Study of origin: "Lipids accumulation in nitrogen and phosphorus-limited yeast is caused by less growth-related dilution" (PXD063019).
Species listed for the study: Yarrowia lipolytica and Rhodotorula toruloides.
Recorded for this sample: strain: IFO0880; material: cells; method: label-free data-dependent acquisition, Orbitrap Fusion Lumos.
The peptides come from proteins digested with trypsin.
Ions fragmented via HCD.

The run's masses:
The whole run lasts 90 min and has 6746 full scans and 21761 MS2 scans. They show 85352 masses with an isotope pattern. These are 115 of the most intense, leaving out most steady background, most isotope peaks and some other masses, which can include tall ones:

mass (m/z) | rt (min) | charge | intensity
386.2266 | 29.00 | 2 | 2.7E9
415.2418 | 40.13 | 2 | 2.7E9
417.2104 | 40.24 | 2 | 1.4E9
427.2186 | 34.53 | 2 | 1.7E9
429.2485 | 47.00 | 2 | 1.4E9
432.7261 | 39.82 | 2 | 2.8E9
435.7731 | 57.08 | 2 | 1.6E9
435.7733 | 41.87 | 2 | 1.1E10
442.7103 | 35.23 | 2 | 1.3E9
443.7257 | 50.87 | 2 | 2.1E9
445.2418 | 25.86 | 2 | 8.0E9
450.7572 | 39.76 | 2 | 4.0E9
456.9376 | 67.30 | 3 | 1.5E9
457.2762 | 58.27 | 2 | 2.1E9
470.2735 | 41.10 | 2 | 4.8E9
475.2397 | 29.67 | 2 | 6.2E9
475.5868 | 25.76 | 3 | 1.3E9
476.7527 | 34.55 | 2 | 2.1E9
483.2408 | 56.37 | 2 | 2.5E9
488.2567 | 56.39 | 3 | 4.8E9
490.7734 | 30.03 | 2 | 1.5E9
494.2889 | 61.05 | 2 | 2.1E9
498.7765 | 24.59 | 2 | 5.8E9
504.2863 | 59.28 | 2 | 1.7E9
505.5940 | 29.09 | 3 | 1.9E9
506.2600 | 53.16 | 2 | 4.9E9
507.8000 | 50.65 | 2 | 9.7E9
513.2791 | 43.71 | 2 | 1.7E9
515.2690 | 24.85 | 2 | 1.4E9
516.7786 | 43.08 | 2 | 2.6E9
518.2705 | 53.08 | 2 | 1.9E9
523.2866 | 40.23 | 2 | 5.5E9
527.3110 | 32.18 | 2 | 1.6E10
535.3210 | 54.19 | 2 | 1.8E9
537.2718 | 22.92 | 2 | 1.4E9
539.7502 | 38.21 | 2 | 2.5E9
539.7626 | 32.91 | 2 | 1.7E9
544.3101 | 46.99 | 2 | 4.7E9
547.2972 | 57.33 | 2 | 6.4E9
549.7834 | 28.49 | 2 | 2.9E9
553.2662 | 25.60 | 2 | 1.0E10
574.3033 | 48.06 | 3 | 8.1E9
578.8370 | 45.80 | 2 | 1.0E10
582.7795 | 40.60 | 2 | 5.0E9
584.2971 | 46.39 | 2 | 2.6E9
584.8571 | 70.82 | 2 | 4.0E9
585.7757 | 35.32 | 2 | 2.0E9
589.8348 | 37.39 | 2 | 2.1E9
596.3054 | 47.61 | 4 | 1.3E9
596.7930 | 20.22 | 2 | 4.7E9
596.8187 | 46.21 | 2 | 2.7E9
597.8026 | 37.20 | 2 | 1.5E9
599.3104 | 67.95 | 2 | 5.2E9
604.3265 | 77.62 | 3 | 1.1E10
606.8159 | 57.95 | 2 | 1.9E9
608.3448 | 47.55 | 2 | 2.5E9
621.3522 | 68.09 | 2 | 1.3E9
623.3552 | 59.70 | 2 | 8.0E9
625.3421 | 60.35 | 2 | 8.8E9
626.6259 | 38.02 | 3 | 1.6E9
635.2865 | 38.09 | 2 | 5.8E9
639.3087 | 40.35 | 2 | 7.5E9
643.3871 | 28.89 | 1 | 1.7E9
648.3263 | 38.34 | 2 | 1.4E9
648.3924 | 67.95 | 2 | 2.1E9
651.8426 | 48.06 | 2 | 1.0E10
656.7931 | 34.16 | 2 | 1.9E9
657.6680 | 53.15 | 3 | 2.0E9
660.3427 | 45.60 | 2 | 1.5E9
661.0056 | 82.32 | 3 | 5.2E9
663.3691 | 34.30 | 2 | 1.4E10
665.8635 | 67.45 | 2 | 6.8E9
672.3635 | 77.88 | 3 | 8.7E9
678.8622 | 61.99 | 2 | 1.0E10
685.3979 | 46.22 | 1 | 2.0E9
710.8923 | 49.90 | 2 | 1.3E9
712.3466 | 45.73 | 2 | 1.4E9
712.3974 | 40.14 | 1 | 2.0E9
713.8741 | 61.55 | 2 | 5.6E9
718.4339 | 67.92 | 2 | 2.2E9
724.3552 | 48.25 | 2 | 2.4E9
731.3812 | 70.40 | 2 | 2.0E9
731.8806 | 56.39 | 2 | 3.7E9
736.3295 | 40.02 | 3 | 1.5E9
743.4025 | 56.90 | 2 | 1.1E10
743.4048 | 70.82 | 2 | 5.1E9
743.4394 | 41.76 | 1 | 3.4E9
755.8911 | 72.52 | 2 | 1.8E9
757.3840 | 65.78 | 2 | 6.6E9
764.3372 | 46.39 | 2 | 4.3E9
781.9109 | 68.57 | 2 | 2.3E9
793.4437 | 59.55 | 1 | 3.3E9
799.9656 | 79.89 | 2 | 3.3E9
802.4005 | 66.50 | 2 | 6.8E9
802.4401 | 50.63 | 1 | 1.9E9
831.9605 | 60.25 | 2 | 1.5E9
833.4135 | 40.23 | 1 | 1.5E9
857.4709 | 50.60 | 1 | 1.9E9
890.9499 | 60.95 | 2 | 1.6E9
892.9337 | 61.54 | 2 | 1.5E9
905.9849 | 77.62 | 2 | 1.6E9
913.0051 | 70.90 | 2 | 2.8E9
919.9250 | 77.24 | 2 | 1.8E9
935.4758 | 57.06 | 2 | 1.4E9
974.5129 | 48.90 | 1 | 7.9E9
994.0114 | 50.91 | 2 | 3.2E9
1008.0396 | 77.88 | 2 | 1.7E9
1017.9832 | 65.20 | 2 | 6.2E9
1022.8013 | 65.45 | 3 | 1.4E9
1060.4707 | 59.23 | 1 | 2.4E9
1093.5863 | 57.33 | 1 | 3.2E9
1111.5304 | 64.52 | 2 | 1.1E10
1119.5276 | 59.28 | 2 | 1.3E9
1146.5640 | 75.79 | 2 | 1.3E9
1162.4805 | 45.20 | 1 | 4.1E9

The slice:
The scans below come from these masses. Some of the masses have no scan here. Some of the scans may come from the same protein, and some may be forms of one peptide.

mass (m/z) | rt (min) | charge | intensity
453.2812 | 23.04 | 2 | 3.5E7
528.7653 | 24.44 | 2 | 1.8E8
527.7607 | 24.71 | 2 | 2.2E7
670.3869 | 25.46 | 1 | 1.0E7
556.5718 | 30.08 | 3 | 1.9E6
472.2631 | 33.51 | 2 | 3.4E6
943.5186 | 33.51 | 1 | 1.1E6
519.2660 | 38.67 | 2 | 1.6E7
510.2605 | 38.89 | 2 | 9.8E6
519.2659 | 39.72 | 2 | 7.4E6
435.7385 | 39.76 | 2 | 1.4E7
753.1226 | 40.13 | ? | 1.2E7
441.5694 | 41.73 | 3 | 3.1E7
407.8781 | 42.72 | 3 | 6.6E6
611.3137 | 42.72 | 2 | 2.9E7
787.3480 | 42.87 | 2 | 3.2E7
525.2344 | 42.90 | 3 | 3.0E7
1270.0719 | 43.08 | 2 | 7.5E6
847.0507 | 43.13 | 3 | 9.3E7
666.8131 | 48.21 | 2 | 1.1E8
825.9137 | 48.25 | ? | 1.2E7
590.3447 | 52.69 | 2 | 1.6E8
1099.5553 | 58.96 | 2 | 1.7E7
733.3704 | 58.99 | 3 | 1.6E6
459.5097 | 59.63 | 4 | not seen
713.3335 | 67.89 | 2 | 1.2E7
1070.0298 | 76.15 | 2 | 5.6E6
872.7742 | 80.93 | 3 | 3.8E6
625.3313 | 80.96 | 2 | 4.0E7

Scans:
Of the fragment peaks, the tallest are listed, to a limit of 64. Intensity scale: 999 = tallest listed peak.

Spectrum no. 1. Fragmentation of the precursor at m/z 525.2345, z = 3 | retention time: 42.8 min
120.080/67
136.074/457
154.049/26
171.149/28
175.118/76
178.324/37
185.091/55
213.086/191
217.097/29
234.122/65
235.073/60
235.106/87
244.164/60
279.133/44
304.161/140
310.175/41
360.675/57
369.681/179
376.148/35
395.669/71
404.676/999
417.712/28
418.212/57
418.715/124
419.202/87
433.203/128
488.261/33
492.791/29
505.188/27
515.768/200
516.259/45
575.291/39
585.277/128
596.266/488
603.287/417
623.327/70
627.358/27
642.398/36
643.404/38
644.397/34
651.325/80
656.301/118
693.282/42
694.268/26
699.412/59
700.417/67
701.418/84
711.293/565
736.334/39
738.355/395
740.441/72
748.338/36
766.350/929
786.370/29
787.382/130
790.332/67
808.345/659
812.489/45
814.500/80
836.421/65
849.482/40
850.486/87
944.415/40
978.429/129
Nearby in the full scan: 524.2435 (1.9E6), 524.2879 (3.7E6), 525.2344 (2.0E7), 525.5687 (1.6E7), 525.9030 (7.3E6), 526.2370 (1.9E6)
Peak identities: 404.676 is y6^2+ | 766.350 is b6 | 808.345 is y6 | 711.293 is y5 | 596.266 is y4 | 136.074 is immonium Y | 603.287 is b5 | 738.355 is a6 | 213.086 is internal-PD | 304.161 is y2 | 978.429 is b8 | 433.203 is y3 | 585.277 is b5-H2O | 656.301 is y10^2+ | 419.202 is b3 | 235.106 is a2 | 175.118 is y1 | 395.669 is y6-H2O^2+ | 120.080 is immonium F | 790.332 is y6-H2O | 185.091 is internal-PS | 516.259 is b4 | 693.282 is y5-H2O | 575.291 is a5 | 748.338 is b6-H2O | 376.148 is internal-YPD | 488.261 is a4 | 505.188 is internal-PDYE | 694.268 is y5-NH3
Leading candidate: DFRPSYPDYEER
P(correct): 0.99

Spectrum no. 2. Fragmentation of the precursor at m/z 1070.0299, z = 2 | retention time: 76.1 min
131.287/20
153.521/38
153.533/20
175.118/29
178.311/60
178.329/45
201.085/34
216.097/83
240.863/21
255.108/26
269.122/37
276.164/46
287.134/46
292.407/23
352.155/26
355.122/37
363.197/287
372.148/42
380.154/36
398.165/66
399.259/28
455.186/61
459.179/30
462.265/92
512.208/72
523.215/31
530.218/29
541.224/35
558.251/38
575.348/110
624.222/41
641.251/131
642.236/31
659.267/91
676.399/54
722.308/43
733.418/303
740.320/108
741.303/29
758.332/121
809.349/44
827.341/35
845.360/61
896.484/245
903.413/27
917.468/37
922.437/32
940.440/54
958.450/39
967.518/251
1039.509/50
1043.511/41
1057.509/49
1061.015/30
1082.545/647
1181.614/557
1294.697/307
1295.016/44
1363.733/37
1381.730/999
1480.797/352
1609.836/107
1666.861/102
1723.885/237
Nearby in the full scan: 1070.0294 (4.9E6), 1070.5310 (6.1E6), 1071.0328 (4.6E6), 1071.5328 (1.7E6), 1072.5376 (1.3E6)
Peak identities: 1381.730 is y13 | 1082.545 is y10 | 1181.614 is y11 | 1480.797 is y14 | 1294.697 is y12 | 733.418 is y7 | 363.197 is y3 | 967.518 is y9 | 896.484 is y8 | 1723.885 is y17 | 641.251 is b7-H2O | 758.332 is b8 | 575.348 is y5 | 740.320 is b8-H2O | 1609.836 is y15 | 1666.861 is y16 | 462.265 is y4 | 659.267 is b7 | 216.097 is internal-SQ | 512.208 is b6-H2O | 398.165 is b4-H2O | 845.360 is b9 | 455.186 is b5-H2O | 940.440 is b10-H2O | 676.399 is y6 | 1039.509 is b11-H2O | 1057.509 is b11 | 276.164 is y2 | 287.134 is internal-ASQ | 372.148 is internal-QGGE | 958.450 is b10 | 917.468 is y18-H2O^2+ | 269.122 is internal-ASQ-H2O | 201.085 is b2 | 642.236 is b7-NH3 | 1061.015 is parent-H2O^2+ | 741.303 is b8-NH3 | 530.218 is b6 | 175.118 is y1 | 399.259 is internal-VSLV
Leading candidate: EASQGGEVSLVDAYGTLVSTR
P(correct): 0.99

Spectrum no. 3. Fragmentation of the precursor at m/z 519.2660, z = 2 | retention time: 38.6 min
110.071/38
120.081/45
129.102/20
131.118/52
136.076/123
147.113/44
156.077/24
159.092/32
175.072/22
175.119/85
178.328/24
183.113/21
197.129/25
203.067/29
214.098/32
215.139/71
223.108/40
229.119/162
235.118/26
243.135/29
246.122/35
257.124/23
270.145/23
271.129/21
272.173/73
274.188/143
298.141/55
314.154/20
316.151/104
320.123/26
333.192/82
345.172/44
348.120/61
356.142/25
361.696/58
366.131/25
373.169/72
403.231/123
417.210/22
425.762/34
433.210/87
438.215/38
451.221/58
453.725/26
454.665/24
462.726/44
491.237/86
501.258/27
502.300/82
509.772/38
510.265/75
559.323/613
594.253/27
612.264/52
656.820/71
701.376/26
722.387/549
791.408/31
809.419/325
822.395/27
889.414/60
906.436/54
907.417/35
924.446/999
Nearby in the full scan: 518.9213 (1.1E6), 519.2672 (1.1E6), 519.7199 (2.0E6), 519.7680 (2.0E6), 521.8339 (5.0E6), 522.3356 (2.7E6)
Peak identities: 924.446 is y8 | 559.323 is y5 | 722.387 is y6 | 809.419 is y7 | 229.119 is b2 | 274.188 is y2 | 403.231 is y3 | 136.076 is immonium Y | 316.151 is b3 | 175.119 is y1 | 502.300 is y4 | 510.265 is parent-H2O^2+ | 348.120 is internal-DSY-H2O | 361.696 is y6^2+ | 298.141 is b3-H2O | 906.436 is y8-H2O | 462.726 is y8^2+ | 907.417 is y8-NH3 | 791.408 is y7-H2O | 203.067 is internal-DS | 453.725 is y8-H2O^2+ | 366.131 is internal-DSY | 175.072 is internal-DS-CO
Leading candidate: LDSYGVEVR
P(correct): 0.99

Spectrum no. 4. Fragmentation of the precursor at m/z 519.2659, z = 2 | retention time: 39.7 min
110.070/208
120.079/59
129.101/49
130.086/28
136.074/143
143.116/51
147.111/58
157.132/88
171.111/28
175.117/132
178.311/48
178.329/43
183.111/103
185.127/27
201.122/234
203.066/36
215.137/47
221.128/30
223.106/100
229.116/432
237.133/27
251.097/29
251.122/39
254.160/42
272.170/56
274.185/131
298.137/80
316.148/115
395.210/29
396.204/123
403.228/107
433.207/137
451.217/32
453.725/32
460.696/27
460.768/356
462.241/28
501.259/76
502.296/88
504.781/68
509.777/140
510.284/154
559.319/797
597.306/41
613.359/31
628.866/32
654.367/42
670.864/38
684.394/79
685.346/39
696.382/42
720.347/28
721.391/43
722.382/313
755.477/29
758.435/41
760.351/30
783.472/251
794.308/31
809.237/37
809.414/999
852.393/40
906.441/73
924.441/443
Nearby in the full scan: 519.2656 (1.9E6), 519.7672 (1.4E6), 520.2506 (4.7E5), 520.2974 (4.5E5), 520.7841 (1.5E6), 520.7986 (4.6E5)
The same precursor as scan 3. The peaks in common include scan 3's y1, y2, y3, y4, y5, y6, y7 and y8.
Peak identities: 809.414 is y7 | 559.319 is y5 | 924.441 is y8 | 229.116 is b2 | 722.382 is y6 | 201.122 is a2 | 136.074 is immonium Y | 175.117 is y1 | 274.185 is y2 | 396.204 is y7-H2O^2+ | 316.148 is b3 | 403.228 is y3 | 502.296 is y4 | 298.137 is b3-H2O | 906.441 is y8-H2O | 203.066 is internal-DS | 453.725 is y8-H2O^2+
Leading candidate: LDSYGVEVR
P(correct): 0.99

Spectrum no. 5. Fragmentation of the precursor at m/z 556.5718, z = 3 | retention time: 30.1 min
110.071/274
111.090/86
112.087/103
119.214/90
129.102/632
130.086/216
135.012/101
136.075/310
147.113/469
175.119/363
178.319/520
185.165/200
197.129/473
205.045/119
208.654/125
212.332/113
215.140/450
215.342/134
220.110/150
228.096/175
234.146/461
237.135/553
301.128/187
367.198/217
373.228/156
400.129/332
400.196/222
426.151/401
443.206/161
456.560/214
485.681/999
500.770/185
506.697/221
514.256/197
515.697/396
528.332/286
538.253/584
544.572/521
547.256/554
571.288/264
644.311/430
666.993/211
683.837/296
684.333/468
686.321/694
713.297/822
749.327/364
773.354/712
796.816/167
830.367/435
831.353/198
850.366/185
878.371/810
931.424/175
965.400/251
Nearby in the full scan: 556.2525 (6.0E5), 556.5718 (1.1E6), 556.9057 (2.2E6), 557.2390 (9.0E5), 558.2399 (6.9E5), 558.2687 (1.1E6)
Peak identities: no ion series assigned
Leading candidate: no reliable match

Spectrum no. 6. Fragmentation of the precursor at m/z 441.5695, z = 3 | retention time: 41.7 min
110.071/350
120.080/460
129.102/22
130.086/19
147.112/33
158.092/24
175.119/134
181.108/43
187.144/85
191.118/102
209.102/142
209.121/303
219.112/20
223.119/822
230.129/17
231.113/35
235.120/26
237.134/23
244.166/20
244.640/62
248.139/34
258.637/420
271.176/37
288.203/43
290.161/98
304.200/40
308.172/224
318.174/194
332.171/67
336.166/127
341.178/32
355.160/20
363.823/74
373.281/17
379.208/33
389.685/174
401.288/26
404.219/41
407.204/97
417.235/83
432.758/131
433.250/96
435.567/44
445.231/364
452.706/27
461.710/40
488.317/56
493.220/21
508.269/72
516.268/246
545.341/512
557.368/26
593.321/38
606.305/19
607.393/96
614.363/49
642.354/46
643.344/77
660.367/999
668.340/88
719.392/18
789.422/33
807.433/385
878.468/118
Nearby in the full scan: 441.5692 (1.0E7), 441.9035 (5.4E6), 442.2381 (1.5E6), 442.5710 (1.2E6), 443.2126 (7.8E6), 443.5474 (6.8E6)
Peak identities: 660.367 is y6 | 223.119 is b4^2+ | 545.341 is y5 | 120.080 is immonium F | 258.637 is b5^2+ | 807.433 is y7 | 445.231 is b4 | 110.071 is immonium H | 516.268 is b5 | 308.172 is b3 | 389.685 is b7^2+ | 209.102 is b2 | 175.119 is y1 | 878.468 is y8 | 191.118 is internal-AF-CO | 290.161 is b3-H2O | 417.235 is a4 | 643.344 is y6-NH3 | 508.269 is y9^2+ | 332.171 is b6^2+ | 488.317 is y4 | 642.354 is y6-H2O | 435.567 is parent-H2O^3+ | 181.108 is a2 | 288.203 is y2 | 404.219 is y7^2+ | 461.710 is b9^2+ | 593.321 is y11^2+ | 271.176 is y2-NH3 | 379.208 is internal-AVHA | 789.422 is y7-H2O | 452.706 is b9-H2O^2+ | 401.288 is y3 | 158.092 is y1-NH3 | 237.134 is internal-VH | 219.112 is internal-AF
Leading candidate: HAVHAFN(+0.98)GSLLR
P(correct): 0.99

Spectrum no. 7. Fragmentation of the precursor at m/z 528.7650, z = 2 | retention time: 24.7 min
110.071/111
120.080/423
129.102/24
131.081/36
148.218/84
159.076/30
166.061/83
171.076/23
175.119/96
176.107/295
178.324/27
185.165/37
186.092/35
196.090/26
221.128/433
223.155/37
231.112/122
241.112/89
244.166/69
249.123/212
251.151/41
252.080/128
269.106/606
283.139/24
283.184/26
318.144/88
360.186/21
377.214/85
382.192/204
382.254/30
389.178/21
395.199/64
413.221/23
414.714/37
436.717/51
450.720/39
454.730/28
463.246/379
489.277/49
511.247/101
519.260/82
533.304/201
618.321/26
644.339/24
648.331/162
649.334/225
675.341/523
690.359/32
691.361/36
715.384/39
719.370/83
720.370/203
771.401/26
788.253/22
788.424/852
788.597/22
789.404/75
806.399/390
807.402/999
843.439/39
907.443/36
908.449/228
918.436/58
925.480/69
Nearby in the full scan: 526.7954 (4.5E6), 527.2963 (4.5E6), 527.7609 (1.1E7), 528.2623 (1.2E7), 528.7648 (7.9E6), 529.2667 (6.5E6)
Peak identities: 807.402 is y8 isotope | 221.128 is a2 | 120.080 is immonium F | 806.399 is y8 | 908.449 is y9 isotope | 649.334 is y6 isotope | 249.123 is b2 | 720.370 is y7 isotope | 533.304 is y5 | 648.331 is y6 | 231.112 is b2-H2O | 175.119 is y1 | 318.144 is b3-H2O | 377.214 is y3 | 719.370 is y7 | 907.443 is y9 | 360.186 is y7^2+ | 389.178 is b4-H2O
Leading candidate: FTSADGVTTR via the M+2 peak
P(correct): 0.99

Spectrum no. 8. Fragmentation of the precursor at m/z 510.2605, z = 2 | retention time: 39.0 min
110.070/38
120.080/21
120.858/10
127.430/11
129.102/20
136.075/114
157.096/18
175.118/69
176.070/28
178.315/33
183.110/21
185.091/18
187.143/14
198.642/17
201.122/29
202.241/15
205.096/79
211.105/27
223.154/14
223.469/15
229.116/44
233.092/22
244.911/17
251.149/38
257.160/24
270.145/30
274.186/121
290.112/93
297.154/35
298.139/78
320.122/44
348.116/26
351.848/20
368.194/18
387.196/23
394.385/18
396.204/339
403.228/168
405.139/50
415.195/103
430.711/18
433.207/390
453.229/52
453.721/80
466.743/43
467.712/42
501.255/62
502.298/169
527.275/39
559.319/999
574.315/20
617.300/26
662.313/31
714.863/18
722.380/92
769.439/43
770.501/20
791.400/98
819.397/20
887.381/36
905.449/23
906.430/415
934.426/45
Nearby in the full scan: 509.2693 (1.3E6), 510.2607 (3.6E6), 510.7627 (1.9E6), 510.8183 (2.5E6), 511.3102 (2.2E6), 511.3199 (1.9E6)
Compared with scan 4, this peptide measures about 18.01 Da lighter. The peaks in common include scan 4's b2, y1, y2, y3, y4, y5 and y6. Moved by the same mass: scan 4's b3 to 298.139, y7 to 791.400, y8 to 906.430.
Peak identities: 559.319 is y5 | 906.430 is y8 | 396.204 is y7^2+ | 502.298 is y4 | 403.228 is y3 | 274.186 is y2 | 136.075 is immonium Y | 791.400 is y7 | 290.112 is internal-S(-18.01)YG | 722.380 is y6 | 453.721 is y8^2+ | 205.096 is internal-S(-18.01)Y-CO | 298.139 is b3 | 175.118 is y1 | 501.255 is parent-H2O^2+ | 405.139 is internal-DS(-18.01)YG | 229.116 is b2 | 270.145 is a3 | 201.122 is a2 | 211.105 is b2-H2O | 348.116 is internal-DS(-18.01)Y | 257.160 is y2-NH3 | 387.196 is y7-H2O^2+ | 233.092 is internal-S(-18.01)Y | 129.102 is internal-GV-CO | 157.096 is internal-GV
Leading candidate: LDS(-18.01)YGVEVR
P(correct): 0.90

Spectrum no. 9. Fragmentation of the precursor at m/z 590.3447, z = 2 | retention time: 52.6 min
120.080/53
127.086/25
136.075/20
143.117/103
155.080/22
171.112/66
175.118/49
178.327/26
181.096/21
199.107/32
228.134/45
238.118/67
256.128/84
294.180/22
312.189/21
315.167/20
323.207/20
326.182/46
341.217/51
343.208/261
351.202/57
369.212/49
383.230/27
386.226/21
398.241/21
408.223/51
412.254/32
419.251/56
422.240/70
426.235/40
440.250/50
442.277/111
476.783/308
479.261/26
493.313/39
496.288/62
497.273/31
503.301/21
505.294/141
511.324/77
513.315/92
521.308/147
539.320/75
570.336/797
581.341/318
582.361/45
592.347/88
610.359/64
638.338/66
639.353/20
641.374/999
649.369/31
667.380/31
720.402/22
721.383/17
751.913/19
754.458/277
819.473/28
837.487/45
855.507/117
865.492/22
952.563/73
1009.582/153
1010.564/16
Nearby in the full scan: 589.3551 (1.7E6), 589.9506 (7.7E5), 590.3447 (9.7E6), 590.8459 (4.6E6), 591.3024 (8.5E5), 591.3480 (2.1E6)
Peak identities: 641.374 is y7 | 570.336 is y6 | 581.341 is parent-H2O^2+ | 476.783 is y10^2+ | 754.458 is y8 | 343.208 is y3 | 1009.582 is y11 | 521.308 is b6-H2O | 505.294 is y11^2+ | 855.507 is y9 | 442.277 is y4 | 143.117 is a2 | 513.315 is y5 | 592.347 is b7-H2O | 256.128 is internal-GPT | 511.324 is a6 | 539.320 is b6 | 952.563 is y10 | 238.118 is internal-GPT-H2O | 171.112 is b2 | 610.359 is b7 | 496.288 is y5-NH3 | 419.251 is y9-H2O^2+ | 408.223 is b5-H2O | 440.250 is internal-PTLAG | 175.118 is y1 | 369.212 is internal-LGPT | 326.182 is y3-NH3 | 837.487 is b10 | 582.361 is a7 | 228.134 is b3 | 426.235 is b5 | 199.107 is internal-PT | 667.380 is b8 | 649.369 is b8-H2O | 819.473 is b10-H2O | 383.230 is internal-PTLA | 127.086 is internal-GP-CO | 720.402 is b9-H2O | 155.080 is internal-GP | 181.096 is internal-PT-H2O | 398.241 is a5
Leading candidate: GLGPTLAGAVPAR
P(correct): 0.99

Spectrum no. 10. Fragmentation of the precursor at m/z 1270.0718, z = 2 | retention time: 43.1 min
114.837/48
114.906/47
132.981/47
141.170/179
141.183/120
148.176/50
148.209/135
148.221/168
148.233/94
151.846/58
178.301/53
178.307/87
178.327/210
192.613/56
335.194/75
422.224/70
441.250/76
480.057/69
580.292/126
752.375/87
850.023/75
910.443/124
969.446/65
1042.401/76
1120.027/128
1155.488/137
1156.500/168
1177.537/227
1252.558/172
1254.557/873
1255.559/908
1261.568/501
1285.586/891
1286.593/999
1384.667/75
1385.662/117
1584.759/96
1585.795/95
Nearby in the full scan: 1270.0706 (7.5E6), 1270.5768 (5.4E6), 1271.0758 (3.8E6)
Peak identities: 1286.593 is y13 isotope | 1255.559 is b13 isotope | 1285.586 is y13 | 1254.557 is b13 | 1261.568 is parent-NH3^2+ | 1156.500 is b12 isotope | 1155.488 is b12 | 580.292 is y6 | 910.443 is y10 | 1385.662 is y14 isotope | 1584.759 is y16 | 752.375 is y8 | 1042.401 is b11 | 335.194 is y3 | 1384.667 is y14 | 422.224 is y4 | 969.446 is y19^2+
Leading candidate: ADDATGAESHSLVPYDSATASASTSK
P(correct): 0.90

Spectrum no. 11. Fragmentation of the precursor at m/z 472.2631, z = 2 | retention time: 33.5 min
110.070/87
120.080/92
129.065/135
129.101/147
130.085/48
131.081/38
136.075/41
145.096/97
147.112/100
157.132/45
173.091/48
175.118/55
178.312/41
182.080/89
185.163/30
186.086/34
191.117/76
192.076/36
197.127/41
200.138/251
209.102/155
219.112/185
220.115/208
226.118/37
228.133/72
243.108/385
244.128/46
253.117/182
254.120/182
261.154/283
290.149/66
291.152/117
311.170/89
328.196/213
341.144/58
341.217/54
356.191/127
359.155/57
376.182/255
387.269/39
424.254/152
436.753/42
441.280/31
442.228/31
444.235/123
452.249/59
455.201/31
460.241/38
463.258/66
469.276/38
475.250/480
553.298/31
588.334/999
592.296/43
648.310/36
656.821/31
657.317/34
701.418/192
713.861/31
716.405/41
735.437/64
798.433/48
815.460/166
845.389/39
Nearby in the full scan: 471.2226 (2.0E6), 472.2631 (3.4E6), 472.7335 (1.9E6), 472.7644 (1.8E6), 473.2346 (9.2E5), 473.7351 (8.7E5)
Peak identities: 588.334 is y5 | 475.250 is y4 | 243.108 is b3 | 261.154 is y2 | 376.182 is y3 | 200.138 is internal-NI-CO | 328.196 is a4 | 701.418 is y6 | 815.460 is y7 | 129.101 is y1-H2O | 129.065 is b2 | 356.191 is b4 | 147.112 is y1 | 228.133 is internal-NI | 463.258 is parent-H2O^2+ | 452.249 is b5-NH3 | 359.155 is y3-NH3 | 341.217 is internal-NIL | 798.433 is y7-NH3 | 130.085 is y1-NH3 | 244.128 is y2-NH3 | 469.276 is b5 | 186.086 is internal-AN | 441.280 is a5 | 442.228 is internal-LVDN
Leading candidate: GANILVDNK
P(correct): 0.99

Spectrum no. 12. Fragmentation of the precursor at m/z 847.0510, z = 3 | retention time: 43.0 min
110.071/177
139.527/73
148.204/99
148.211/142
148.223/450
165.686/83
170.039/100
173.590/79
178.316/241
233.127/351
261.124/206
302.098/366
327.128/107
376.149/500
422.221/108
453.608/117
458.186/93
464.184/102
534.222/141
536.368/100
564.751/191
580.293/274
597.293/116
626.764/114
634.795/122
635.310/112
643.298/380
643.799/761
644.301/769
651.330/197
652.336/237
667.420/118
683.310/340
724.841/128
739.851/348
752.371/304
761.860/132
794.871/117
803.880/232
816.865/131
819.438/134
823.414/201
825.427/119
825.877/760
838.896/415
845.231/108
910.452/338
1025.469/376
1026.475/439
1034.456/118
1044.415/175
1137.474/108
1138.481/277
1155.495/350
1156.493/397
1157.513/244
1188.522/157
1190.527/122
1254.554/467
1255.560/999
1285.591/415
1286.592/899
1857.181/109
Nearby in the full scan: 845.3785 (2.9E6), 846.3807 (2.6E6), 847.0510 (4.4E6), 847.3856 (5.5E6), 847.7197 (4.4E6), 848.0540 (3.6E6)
Same neutral mass as scan 10, at another charge and at about the same time. Recurring here: scan 10's b12, b13, y4, y6, y8, y10 and y13.
Peak identities: 376.149 is internal-PYD | 1254.554 is b13 | 1026.475 is y11 isotope | 1285.591 is y13 | 1156.493 is b12 isotope | 643.298 is y13^2+ | 1025.469 is y11 | 302.098 is b3 | 1155.495 is b12 | 910.452 is y10 | 752.371 is y8 | 580.293 is y6 | 823.414 is y9 | 651.330 is y7 | 110.071 is immonium H | 1188.522 is y12 | 534.222 is internal-PYDSA | 634.795 is y13-NH3^2+ | 422.221 is y4 | 1137.474 is b12-H2O
Leading candidate: ADDATGAESHSLVPYDSATASASTSK
P(correct): 0.90

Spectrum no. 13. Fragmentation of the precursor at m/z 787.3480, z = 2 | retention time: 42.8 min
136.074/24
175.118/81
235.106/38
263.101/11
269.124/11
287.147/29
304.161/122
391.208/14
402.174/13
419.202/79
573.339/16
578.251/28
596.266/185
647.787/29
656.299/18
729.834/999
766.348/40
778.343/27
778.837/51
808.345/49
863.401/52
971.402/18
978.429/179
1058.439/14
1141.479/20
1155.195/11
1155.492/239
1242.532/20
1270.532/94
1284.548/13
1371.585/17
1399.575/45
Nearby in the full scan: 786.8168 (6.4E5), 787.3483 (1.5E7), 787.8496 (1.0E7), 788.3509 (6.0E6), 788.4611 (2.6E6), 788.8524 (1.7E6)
The same neutral mass as scan 1, at another charge and at about the same time. The peaks in common include scan 1's b3, b6, b8, y1, y2, y4, y6 and y10^2+.
Peak identities: 729.834 is y11^2+ | 1155.492 is y9 | 596.266 is y4 | 978.429 is b8 | 304.161 is y2 | 1270.532 is b10 | 175.118 is y1 | 419.202 is b3 | 863.401 is b7 | 778.837 is parent-NH3^2+ | 808.345 is y6 | 1399.575 is b11 | 766.348 is b6 | 235.106 is a2 | 647.787 is y10-NH3^2+ | 578.251 is y9^2+ | 778.343 is parent-H2O^2+ | 136.074 is immonium Y | 1242.532 is a10 | 656.299 is y10^2+ | 971.402 is y7 | 1371.585 is a11 | 391.208 is a3 | 1058.439 is y8 | 402.174 is b3-NH3 | 263.101 is b2
Leading candidate: DFRPSYPDYEER
P(correct): 0.99

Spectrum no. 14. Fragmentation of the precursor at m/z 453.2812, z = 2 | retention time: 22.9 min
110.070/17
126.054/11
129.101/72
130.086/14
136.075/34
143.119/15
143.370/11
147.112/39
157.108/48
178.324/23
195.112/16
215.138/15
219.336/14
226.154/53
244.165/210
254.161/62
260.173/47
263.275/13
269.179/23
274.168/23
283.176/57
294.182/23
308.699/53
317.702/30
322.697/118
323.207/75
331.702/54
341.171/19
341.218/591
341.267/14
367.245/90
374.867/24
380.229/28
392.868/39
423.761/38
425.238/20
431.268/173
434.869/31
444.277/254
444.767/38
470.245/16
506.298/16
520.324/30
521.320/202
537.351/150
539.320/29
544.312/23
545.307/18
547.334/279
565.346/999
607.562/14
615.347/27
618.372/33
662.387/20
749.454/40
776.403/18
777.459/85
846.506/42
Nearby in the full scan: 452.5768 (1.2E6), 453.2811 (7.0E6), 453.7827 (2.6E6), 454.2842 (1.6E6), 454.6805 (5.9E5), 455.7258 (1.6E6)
Peak identities: 565.346 is b5 | 341.218 is y3 | 547.334 is b5-H2O | 444.277 is parent-H2O^2+ | 244.165 is y2 | 537.351 is a5 | 322.697 is b6-H2O^2+ | 367.245 is b3 | 323.207 is y3-H2O | 129.101 is y1-H2O | 254.161 is b2 | 283.176 is b5^2+ | 331.702 is b6^2+ | 226.154 is y2-H2O | 749.454 is y7 | 147.112 is y1 | 444.767 is parent-NH3^2+ | 317.702 is y6-H2O^2+ | 539.320 is y5 | 380.229 is b7^2+ | 274.168 is b5-H2O^2+ | 425.238 is y4-NH3 | 506.298 is internal-PLPTP | 195.112 is internal-PP | 130.086 is y1-NH3
Leading candidate: RPLPTPPK
P(correct): 0.99

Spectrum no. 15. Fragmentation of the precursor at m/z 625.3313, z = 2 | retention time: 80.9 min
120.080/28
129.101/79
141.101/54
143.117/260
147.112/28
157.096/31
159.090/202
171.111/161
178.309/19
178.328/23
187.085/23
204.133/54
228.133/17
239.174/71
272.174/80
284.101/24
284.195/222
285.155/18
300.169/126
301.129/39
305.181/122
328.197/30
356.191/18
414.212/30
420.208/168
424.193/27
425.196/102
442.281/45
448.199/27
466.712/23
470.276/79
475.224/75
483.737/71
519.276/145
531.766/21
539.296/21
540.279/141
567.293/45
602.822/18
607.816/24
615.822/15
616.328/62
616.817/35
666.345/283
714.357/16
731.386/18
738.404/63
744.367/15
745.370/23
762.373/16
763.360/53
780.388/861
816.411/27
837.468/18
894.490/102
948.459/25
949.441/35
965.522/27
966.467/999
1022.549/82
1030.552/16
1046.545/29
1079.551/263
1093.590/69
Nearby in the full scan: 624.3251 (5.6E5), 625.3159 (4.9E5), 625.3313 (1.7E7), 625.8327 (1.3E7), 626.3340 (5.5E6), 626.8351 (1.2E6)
Peak identities: 966.467 is y8 | 780.388 is y7 | 666.345 is y6 | 1079.551 is y9 | 143.117 is a2 | 284.195 is b3 | 159.090 is immonium W | 420.208 is y4 | 171.111 is b2 | 519.276 is y5 | 540.279 is y9^2+ | 300.169 is internal-LW | 305.181 is y3 | 272.174 is internal-LW-CO | 470.276 is b4 | 129.101 is y1-H2O | 475.224 is y8-NH3^2+ | 483.737 is y8^2+ | 616.328 is parent-H2O^2+ | 204.133 is y2 | 763.360 is y7-NH3 | 442.281 is a4 | 567.293 is b5-NH3 | 301.129 is internal-WN | 616.817 is parent-NH3^2+ | 949.441 is y8-NH3 | 414.212 is internal-LWN | 147.112 is y1 | 120.080 is immonium F | 448.199 is internal-WNF | 948.459 is y8-H2O | 531.766 is y9-NH3^2+ | 731.386 is b6 | 714.357 is b6-NH3 | 762.373 is y7-H2O
Leading candidate: GLLWNFVDTGK
P(correct): 0.99
Probable second peptide in the scan: GVAGAGVLSLYDK (2+), giving 157.096 is b2 | 228.133 is b3 | 285.155 is b4 | 356.191 is b5 | 738.404 is y6 | 837.468 is y7 | 894.490 is y8 | 1022.549 is y10 | 1093.590 is y11

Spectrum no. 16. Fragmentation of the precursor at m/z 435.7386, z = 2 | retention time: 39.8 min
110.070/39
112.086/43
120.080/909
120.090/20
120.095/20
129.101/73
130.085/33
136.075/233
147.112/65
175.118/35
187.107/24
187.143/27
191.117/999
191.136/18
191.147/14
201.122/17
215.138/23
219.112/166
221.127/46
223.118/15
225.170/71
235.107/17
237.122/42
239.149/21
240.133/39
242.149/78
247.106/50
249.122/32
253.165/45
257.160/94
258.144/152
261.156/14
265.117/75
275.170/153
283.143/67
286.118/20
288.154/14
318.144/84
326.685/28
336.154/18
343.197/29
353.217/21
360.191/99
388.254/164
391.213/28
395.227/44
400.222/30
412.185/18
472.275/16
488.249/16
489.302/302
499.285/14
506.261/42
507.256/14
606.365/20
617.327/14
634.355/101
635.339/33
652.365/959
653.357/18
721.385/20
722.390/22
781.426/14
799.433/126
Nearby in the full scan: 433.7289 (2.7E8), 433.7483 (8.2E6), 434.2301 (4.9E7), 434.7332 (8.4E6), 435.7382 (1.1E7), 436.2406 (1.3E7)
Peak identities: 191.117 is a2 | 652.365 is y5 | 120.080 is immonium F | 489.302 is y4 | 136.075 is immonium Y | 219.112 is b2 | 388.254 is y3 | 275.170 is y2 | 258.144 is y2-NH3 | 799.433 is y6 | 634.355 is y5-H2O | 257.160 is y2-H2O | 242.149 is internal-LQ | 265.117 is internal-YT | 129.101 is y1-H2O | 147.112 is y1 | 247.106 is internal-YT-H2O | 506.261 is internal-YTLQ | 237.122 is internal-YT-CO | 130.085 is y1-NH3 | 635.339 is y5-NH3 | 400.222 is y6^2+ | 343.197 is internal-TLQ | 391.213 is y6-H2O^2+ | 326.685 is y5^2+ | 187.143 is internal-TL-CO | 215.138 is internal-TL | 412.185 is internal-FYT | 472.275 is y4-NH3 | 781.426 is y6-H2O
Leading candidate: AFYTLQK
P(correct): 0.99

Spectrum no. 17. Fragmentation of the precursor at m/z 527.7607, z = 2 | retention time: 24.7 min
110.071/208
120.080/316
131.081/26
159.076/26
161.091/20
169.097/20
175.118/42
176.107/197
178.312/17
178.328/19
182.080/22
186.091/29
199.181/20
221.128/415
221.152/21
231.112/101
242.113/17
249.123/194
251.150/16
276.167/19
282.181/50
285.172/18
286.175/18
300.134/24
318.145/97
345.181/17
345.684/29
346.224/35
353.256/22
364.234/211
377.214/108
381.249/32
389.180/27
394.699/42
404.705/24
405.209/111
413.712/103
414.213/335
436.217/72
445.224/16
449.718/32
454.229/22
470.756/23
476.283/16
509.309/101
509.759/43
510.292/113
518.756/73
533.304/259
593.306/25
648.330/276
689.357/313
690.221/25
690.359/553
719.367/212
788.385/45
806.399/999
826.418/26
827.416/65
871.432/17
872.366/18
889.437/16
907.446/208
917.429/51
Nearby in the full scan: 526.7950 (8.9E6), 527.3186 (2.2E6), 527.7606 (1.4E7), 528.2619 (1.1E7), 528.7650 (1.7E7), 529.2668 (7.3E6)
Peak identities: 806.399 is y8 | 221.128 is a2 | 120.080 is immonium F | 648.330 is y6 | 533.304 is y5 | 719.367 is y7 | 907.446 is y9 | 249.123 is b2 | 377.214 is y3 | 231.112 is b2-H2O | 318.145 is b3-H2O | 518.756 is parent-H2O^2+ | 788.385 is y8-H2O | 394.699 is y8-H2O^2+ | 175.118 is y1 | 389.180 is b4-H2O | 159.076 is internal-SA | 131.081 is internal-SA-CO | 454.229 is y9^2+ | 276.167 is y2 | 889.437 is y9-H2O | 476.283 is y4 | 445.224 is y9-H2O^2+
Leading candidate: FTSADGVTTR
P(correct): 0.99

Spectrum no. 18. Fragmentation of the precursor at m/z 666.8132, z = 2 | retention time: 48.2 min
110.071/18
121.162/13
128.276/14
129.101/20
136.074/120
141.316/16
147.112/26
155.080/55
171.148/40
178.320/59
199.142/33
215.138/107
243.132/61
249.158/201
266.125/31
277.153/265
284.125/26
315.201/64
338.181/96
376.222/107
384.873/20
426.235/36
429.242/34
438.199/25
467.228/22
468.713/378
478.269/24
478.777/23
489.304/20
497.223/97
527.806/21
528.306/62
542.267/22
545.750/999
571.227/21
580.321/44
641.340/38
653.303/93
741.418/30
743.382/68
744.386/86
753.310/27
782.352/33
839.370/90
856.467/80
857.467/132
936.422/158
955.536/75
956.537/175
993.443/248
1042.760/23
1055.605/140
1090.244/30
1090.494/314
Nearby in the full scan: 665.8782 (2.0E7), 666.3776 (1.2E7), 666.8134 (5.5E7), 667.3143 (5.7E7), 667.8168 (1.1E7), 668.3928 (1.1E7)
Peak identities: 545.750 is y9^2+ | 468.713 is y7^2+ | 1090.494 is y9 | 993.443 is y8 | 936.422 is y7 | 136.074 is immonium Y | 215.138 is a2 | 497.223 is y8^2+ | 338.181 is y2 | 653.303 is y4 | 839.370 is y6 | 243.132 is b2 | 155.080 is internal-PG | 782.352 is y5 | 284.125 is internal-EPG | 438.199 is internal-PGPGE | 467.228 is y3
Leading candidate: LEPGPGEWEYR
P(correct): 0.99
Probable second peptide in the scan: YLVVLYHQPAK (2+), giving 147.112 is y1 | 277.153 is b2 | 315.201 is y3 | 376.222 is b3 | 580.321 is y5 | 743.382 is y6 | 856.467 is y7 | 955.536 is y8

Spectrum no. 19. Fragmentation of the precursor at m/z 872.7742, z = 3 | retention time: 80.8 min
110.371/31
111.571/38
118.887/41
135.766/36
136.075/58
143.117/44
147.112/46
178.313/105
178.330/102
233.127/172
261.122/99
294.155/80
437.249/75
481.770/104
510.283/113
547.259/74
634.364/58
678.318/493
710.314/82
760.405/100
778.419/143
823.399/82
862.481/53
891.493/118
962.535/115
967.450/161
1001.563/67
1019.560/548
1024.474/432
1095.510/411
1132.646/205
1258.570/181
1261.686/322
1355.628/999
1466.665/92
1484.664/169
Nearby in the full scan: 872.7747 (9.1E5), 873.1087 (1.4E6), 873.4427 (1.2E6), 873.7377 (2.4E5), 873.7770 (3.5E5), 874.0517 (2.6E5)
Peak identities: 1355.628 is y12 | 1019.560 is b11 | 678.318 is y12^2+ | 1024.474 is y9 | 1095.510 is y10 | 1261.686 is b13 | 1132.646 is b12 | 1258.570 is y11 | 233.127 is internal-PY-CO | 1484.664 is y13 | 967.450 is y8 | 778.419 is b8 | 891.493 is b9 | 962.535 is b10 | 510.283 is b11^2+ | 481.770 is b10^2+ | 760.405 is b8-H2O | 261.122 is internal-PY | 1466.665 is y13-H2O | 710.314 is y5 | 823.399 is y6 | 294.155 is b3 | 437.249 is b9-H2O^2+ | 634.364 is b6 | 136.075 is immonium Y | 147.112 is y1
Leading candidate: GHVINLGSIAGIEPYAGGSIYC(+125.05)ATK
P(correct): 0.99

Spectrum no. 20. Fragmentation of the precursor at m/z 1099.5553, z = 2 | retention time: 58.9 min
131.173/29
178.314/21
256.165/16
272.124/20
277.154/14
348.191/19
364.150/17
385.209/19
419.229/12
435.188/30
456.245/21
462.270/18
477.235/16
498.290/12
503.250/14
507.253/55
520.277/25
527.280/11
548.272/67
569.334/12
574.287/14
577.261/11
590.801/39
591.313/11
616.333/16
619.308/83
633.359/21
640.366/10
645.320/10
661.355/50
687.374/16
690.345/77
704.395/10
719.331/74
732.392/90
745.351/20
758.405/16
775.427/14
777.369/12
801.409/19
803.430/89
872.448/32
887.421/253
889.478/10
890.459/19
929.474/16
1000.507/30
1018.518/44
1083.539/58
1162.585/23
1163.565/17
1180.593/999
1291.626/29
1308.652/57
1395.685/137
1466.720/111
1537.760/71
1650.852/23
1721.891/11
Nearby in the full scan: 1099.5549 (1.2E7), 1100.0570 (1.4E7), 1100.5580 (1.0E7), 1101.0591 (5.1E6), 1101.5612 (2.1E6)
Peak identities: 1180.593 is y12 | 887.421 is y9 | 1395.685 is y14 | 1466.720 is y15 | 732.392 is b7 | 803.430 is b8 | 719.331 is y7 | 1537.760 is y16 | 548.272 is b5 | 1083.539 is y11 | 1308.652 is y13 | 507.253 is y5 | 661.355 is b6 | 1018.518 is b10 | 590.801 is y12^2+ | 872.448 is b9-H2O | 1000.507 is b10-H2O | 435.188 is internal-YAEA | 1291.626 is y13-NH3 | 520.277 is a5 | 1162.585 is y12-H2O | 1650.852 is y17 | 633.359 is a6 | 272.124 is internal-AEA | 348.191 is b3 | 385.209 is internal-AEAL | 890.459 is b9 | 462.270 is internal-PPVPA | 1163.565 is y12-NH3 | 364.150 is internal-YAE | 256.165 is internal-ALA | 477.235 is b4 | 277.154 is b2 | 1721.891 is y18 | 704.395 is a7
Leading candidate: IYAEALAASQPPVPAPDSSASR
P(correct): 0.99

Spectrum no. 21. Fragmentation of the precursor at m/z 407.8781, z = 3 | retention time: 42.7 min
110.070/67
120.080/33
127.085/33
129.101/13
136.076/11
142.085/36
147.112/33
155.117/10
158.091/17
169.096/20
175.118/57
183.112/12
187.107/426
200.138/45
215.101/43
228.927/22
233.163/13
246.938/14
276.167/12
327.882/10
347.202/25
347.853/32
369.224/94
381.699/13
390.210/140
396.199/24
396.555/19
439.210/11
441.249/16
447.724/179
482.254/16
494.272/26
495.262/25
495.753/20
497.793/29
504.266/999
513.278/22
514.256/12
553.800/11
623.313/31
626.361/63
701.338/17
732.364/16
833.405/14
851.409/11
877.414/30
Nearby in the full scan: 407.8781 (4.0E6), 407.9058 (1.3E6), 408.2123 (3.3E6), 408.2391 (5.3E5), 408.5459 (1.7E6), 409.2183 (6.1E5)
Peak identities: 504.266 is y8^2+ | 187.107 is a2 | 447.724 is y7^2+ | 390.210 is y6^2+ | 175.118 is y1 | 215.101 is b2 | 120.080 is immonium F | 623.313 is y5 | 877.414 is y7-NH3 | 494.272 is y4 | 495.262 is y8-H2O^2+ | 347.202 is y3 | 495.753 is y8-NH3^2+ | 158.091 is y1-NH3 | 381.699 is y6-NH3^2+ | 276.167 is y2 | 439.210 is y7-NH3^2+ | 553.800 is y9^2+
Leading candidate: DVLDREFATR
P(correct): 0.99

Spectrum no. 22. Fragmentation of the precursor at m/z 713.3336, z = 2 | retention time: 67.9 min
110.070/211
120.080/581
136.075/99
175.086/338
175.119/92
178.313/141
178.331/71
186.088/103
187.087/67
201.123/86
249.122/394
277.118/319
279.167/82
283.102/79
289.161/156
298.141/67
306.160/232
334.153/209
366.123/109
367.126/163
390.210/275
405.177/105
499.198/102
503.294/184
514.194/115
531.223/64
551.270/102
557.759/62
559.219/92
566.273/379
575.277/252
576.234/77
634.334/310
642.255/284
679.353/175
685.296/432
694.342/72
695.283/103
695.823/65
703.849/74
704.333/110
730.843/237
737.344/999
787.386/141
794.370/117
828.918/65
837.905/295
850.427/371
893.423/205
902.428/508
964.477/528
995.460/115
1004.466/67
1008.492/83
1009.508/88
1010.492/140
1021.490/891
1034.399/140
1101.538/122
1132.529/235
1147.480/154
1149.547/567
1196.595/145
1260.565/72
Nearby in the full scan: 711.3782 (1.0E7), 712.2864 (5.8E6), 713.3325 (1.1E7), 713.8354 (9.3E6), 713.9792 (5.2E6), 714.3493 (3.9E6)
Peak identities: 737.344 is y7 | 1021.490 is y10 | 120.080 is immonium F | 1149.547 is y11 | 964.477 is y9 | 249.122 is a2 | 566.273 is y11-H2O^2+ | 850.427 is y8 | 277.118 is b2 | 634.334 is y6 | 390.210 is y4 | 575.277 is y11^2+ | 1132.529 is y11-NH3 | 503.294 is y5 | 289.161 is y3 | 704.333 is parent-H2O^2+ | 405.177 is b3 | 186.088 is internal-QG | 559.219 is b5-NH3 | 175.119 is y1 | 576.234 is b5 | 1260.565 is y12-H2O | 1004.466 is y10-NH3
Leading candidate: FEQGNLCMLTGGR
P(correct): 0.99

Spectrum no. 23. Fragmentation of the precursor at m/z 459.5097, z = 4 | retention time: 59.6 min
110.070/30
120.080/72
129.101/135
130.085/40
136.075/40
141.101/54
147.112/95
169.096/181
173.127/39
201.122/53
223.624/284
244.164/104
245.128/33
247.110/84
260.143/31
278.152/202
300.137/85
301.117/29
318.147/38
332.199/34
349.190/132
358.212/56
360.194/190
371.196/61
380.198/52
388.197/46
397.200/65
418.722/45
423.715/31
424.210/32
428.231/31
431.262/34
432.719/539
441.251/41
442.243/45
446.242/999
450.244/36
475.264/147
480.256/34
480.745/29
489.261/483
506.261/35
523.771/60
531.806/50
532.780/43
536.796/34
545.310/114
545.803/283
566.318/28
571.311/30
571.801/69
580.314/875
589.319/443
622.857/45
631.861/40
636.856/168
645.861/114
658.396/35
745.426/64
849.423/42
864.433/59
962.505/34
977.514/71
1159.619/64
Peak identities: 446.242 is y4 | 580.314 is b11-H2O^2+ | 432.719 is b8^2+ | 489.261 is b9^2+ | 589.319 is b11^2+ | 223.624 is y4^2+ | 545.803 is b10^2+ | 278.152 is y2 | 169.096 is internal-PA | 636.856 is b12-H2O^2+ | 129.101 is y1-H2O | 349.190 is y3 | 645.861 is b12^2+ | 545.310 is y5 | 147.112 is y1 | 300.137 is internal-PAM | 977.514 is b9 | 397.200 is b7^2+ | 745.426 is y7 | 1159.619 is b11-H2O | 864.433 is b8 | 141.101 is internal-PA-CO | 201.122 is internal-LS | 388.197 is b7-H2O^2+ | 130.085 is y1-NH3 | 173.127 is internal-LS-CO | 658.396 is y6 | 480.256 is b9-H2O^2+ | 536.796 is b10-H2O^2+ | 424.210 is b8-NH3^2+ | 423.715 is b8-H2O^2+ | 428.231 is y4-H2O | 260.143 is y2-H2O | 110.070 is immonium H | 480.745 is b9-NH3^2+
Leading candidate: KPSQHSQALLSLVPAMK
P(correct): 0.99

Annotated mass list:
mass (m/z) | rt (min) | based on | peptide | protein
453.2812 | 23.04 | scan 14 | RPLPTPPK | FGENESH: predicted gene_2.420 protein (A0A0K3CA39)
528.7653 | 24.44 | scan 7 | FTSADGVTTR via the M+2 peak | FGENESH: predicted gene_12.306 protein (A0A0K3CPA6)
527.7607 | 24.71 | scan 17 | FTSADGVTTR | FGENESH: predicted gene_12.306 protein (A0A0K3CPA6)
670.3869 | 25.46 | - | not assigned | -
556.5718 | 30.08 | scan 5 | not assigned | -
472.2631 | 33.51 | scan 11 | GANILVDNK | FGENESH: predicted gene_12.306 protein (A0A0K3CPA6)
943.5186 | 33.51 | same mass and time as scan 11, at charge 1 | GANILVDNK | FGENESH: predicted gene_12.306 protein (A0A0K3CPA6)
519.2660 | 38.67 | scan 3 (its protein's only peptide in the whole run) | LDSYGVEVR | RHTO0S27e01574g1_1 (A0A061BHT4) (rests on one peptide)
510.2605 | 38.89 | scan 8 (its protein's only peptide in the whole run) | LDS(-18.01)YGVEVR | RHTO0S27e01574g1_1 (A0A061BHT4) (rests on one peptide)
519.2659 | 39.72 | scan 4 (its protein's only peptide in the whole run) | LDSYGVEVR | RHTO0S27e01574g1_1 (A0A061BHT4) (rests on one peptide)
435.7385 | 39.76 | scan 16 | AFYTLQK | BY PROTMAP: gi|472588286|gb|EMS25758.1| nucleoporin Pom152 [Rhodosporidium toruloides NP11] gi|647396073|emb|CDR38095.1| RHTO0S03e03422g1_1 [Rhodosporidium toruloides] (A0A0K3CFG7)
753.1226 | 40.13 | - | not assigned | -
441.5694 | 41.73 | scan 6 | HAVHAFN(+0.98)GSLLR | RHTO0S05e06590g1_1 (A0A061ASV8)
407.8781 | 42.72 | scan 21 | DVLDREFATR | 40S ribosomal protein S4 (A0A2T0AHZ5)
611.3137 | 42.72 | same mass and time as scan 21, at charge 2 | DVLDREFATR | 40S ribosomal protein S4 (A0A2T0AHZ5)
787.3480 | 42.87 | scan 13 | DFRPSYPDYEER | C2H2 type zinc-finger (2 copies)-domain containing protein (A0A0K3CHR3)
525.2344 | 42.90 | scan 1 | DFRPSYPDYEER | C2H2 type zinc-finger (2 copies)-domain containing protein (A0A0K3CHR3)
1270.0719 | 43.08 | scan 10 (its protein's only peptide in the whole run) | ADDATGAESHSLVPYDSATASASTSK | Proteophosphoglycan ppg4 (A0A0K3CK08) (rests on one peptide)
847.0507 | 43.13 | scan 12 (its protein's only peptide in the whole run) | ADDATGAESHSLVPYDSATASASTSK | Proteophosphoglycan ppg4 (A0A0K3CK08) (rests on one peptide)
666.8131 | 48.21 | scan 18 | LEPGPGEWEYR | BY PROTMAP: gi|472588286|gb|EMS25758.1| nucleoporin Pom152 [Rhodosporidium toruloides NP11] gi|647396073|emb|CDR38095.1| RHTO0S03e03422g1_1 [Rhodosporidium toruloides] (A0A0K3CFG7)
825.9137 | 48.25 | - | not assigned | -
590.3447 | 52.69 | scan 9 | GLGPTLAGAVPAR | FGENESH: predicted gene_2.420 protein (A0A0K3CA39)
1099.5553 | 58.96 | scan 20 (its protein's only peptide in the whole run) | IYAEALAASQPPVPAPDSSASR | Rhodanese domain-containing protein (A0A0K3CPK8) (rests on one peptide)
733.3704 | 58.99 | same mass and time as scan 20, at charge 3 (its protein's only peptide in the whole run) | IYAEALAASQPPVPAPDSSASR | Rhodanese domain-containing protein (A0A0K3CPK8) (rests on one peptide)
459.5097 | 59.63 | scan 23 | KPSQHSQALLSLVPAMK | C2H2 type zinc-finger (2 copies)-domain containing protein (A0A0K3CHR3)
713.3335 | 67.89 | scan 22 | FEQGNLCMLTGGR | 40S ribosomal protein S4 (A0A2T0AHZ5)
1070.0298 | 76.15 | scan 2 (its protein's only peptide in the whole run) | EASQGGEVSLVDAYGTLVSTR | Lysophospholipase (A0A0K3CB40) (rests on one peptide)
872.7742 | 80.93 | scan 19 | GHVINLGSIAGIEPYAGGSIYC(+125.05)ATK | RHTO0S05e06590g1_1 (A0A061ASV8)
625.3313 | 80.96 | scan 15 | GLLWNFVDTGK | FGENESH: predicted gene_2.420 protein (A0A0K3CA39)

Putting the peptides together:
- Scans 1, 13 and 23: 2 peptides of C2H2 type zinc-finger (2 copies)-domain containing protein (FGENESH: predicted gene_7.423, A0A0K3CHR3). These scans cover residues 300-311 and 434-450 of its 526 residues.
- Scans 6 and 19: 2 peptides of RHTO0S05e06590g1_1 (FGENESH: predicted gene_12.130, A0A061ASV8). These scans cover residues 150-186 of its 275 residues.
- Scans 7, 11 and 17: 2 peptides of FGENESH: predicted gene_12.306 protein (FGENESH: predicted gene_12.306, A0A0K3CPA6). These scans cover residues 366-375 and 1190-1198 of its 1434 residues.
- Scans 9, 14 and 15: 3 peptides of FGENESH: predicted gene_2.420 protein (FGENESH: predicted gene_2.420, A0A0K3CA39). These scans cover residues 93-103, 120-132 and 215-222 of its 861 residues.
- Scans 16 and 18: 2 peptides of BY PROTMAP: gi|472588286|gb|EMS25758.1| nucleoporin Pom152 [Rhodosporidium toruloides NP11] gi|647396073|emb|CDR38095.1| RHTO0S03e03422g1_1 [Rhodosporidium toruloides] (FGENESH: predicted gene_8.175, A0A0K3CFG7). These scans cover residues 673-683 and 956-962 of its 1331 residues.
- Scans 21 and 22: 2 peptides of 40S ribosomal protein S4 (AAT19DRAFT_8696, A0A2T0AHZ5). These scans cover residues 175-187 and 212-221 of its 264 residues.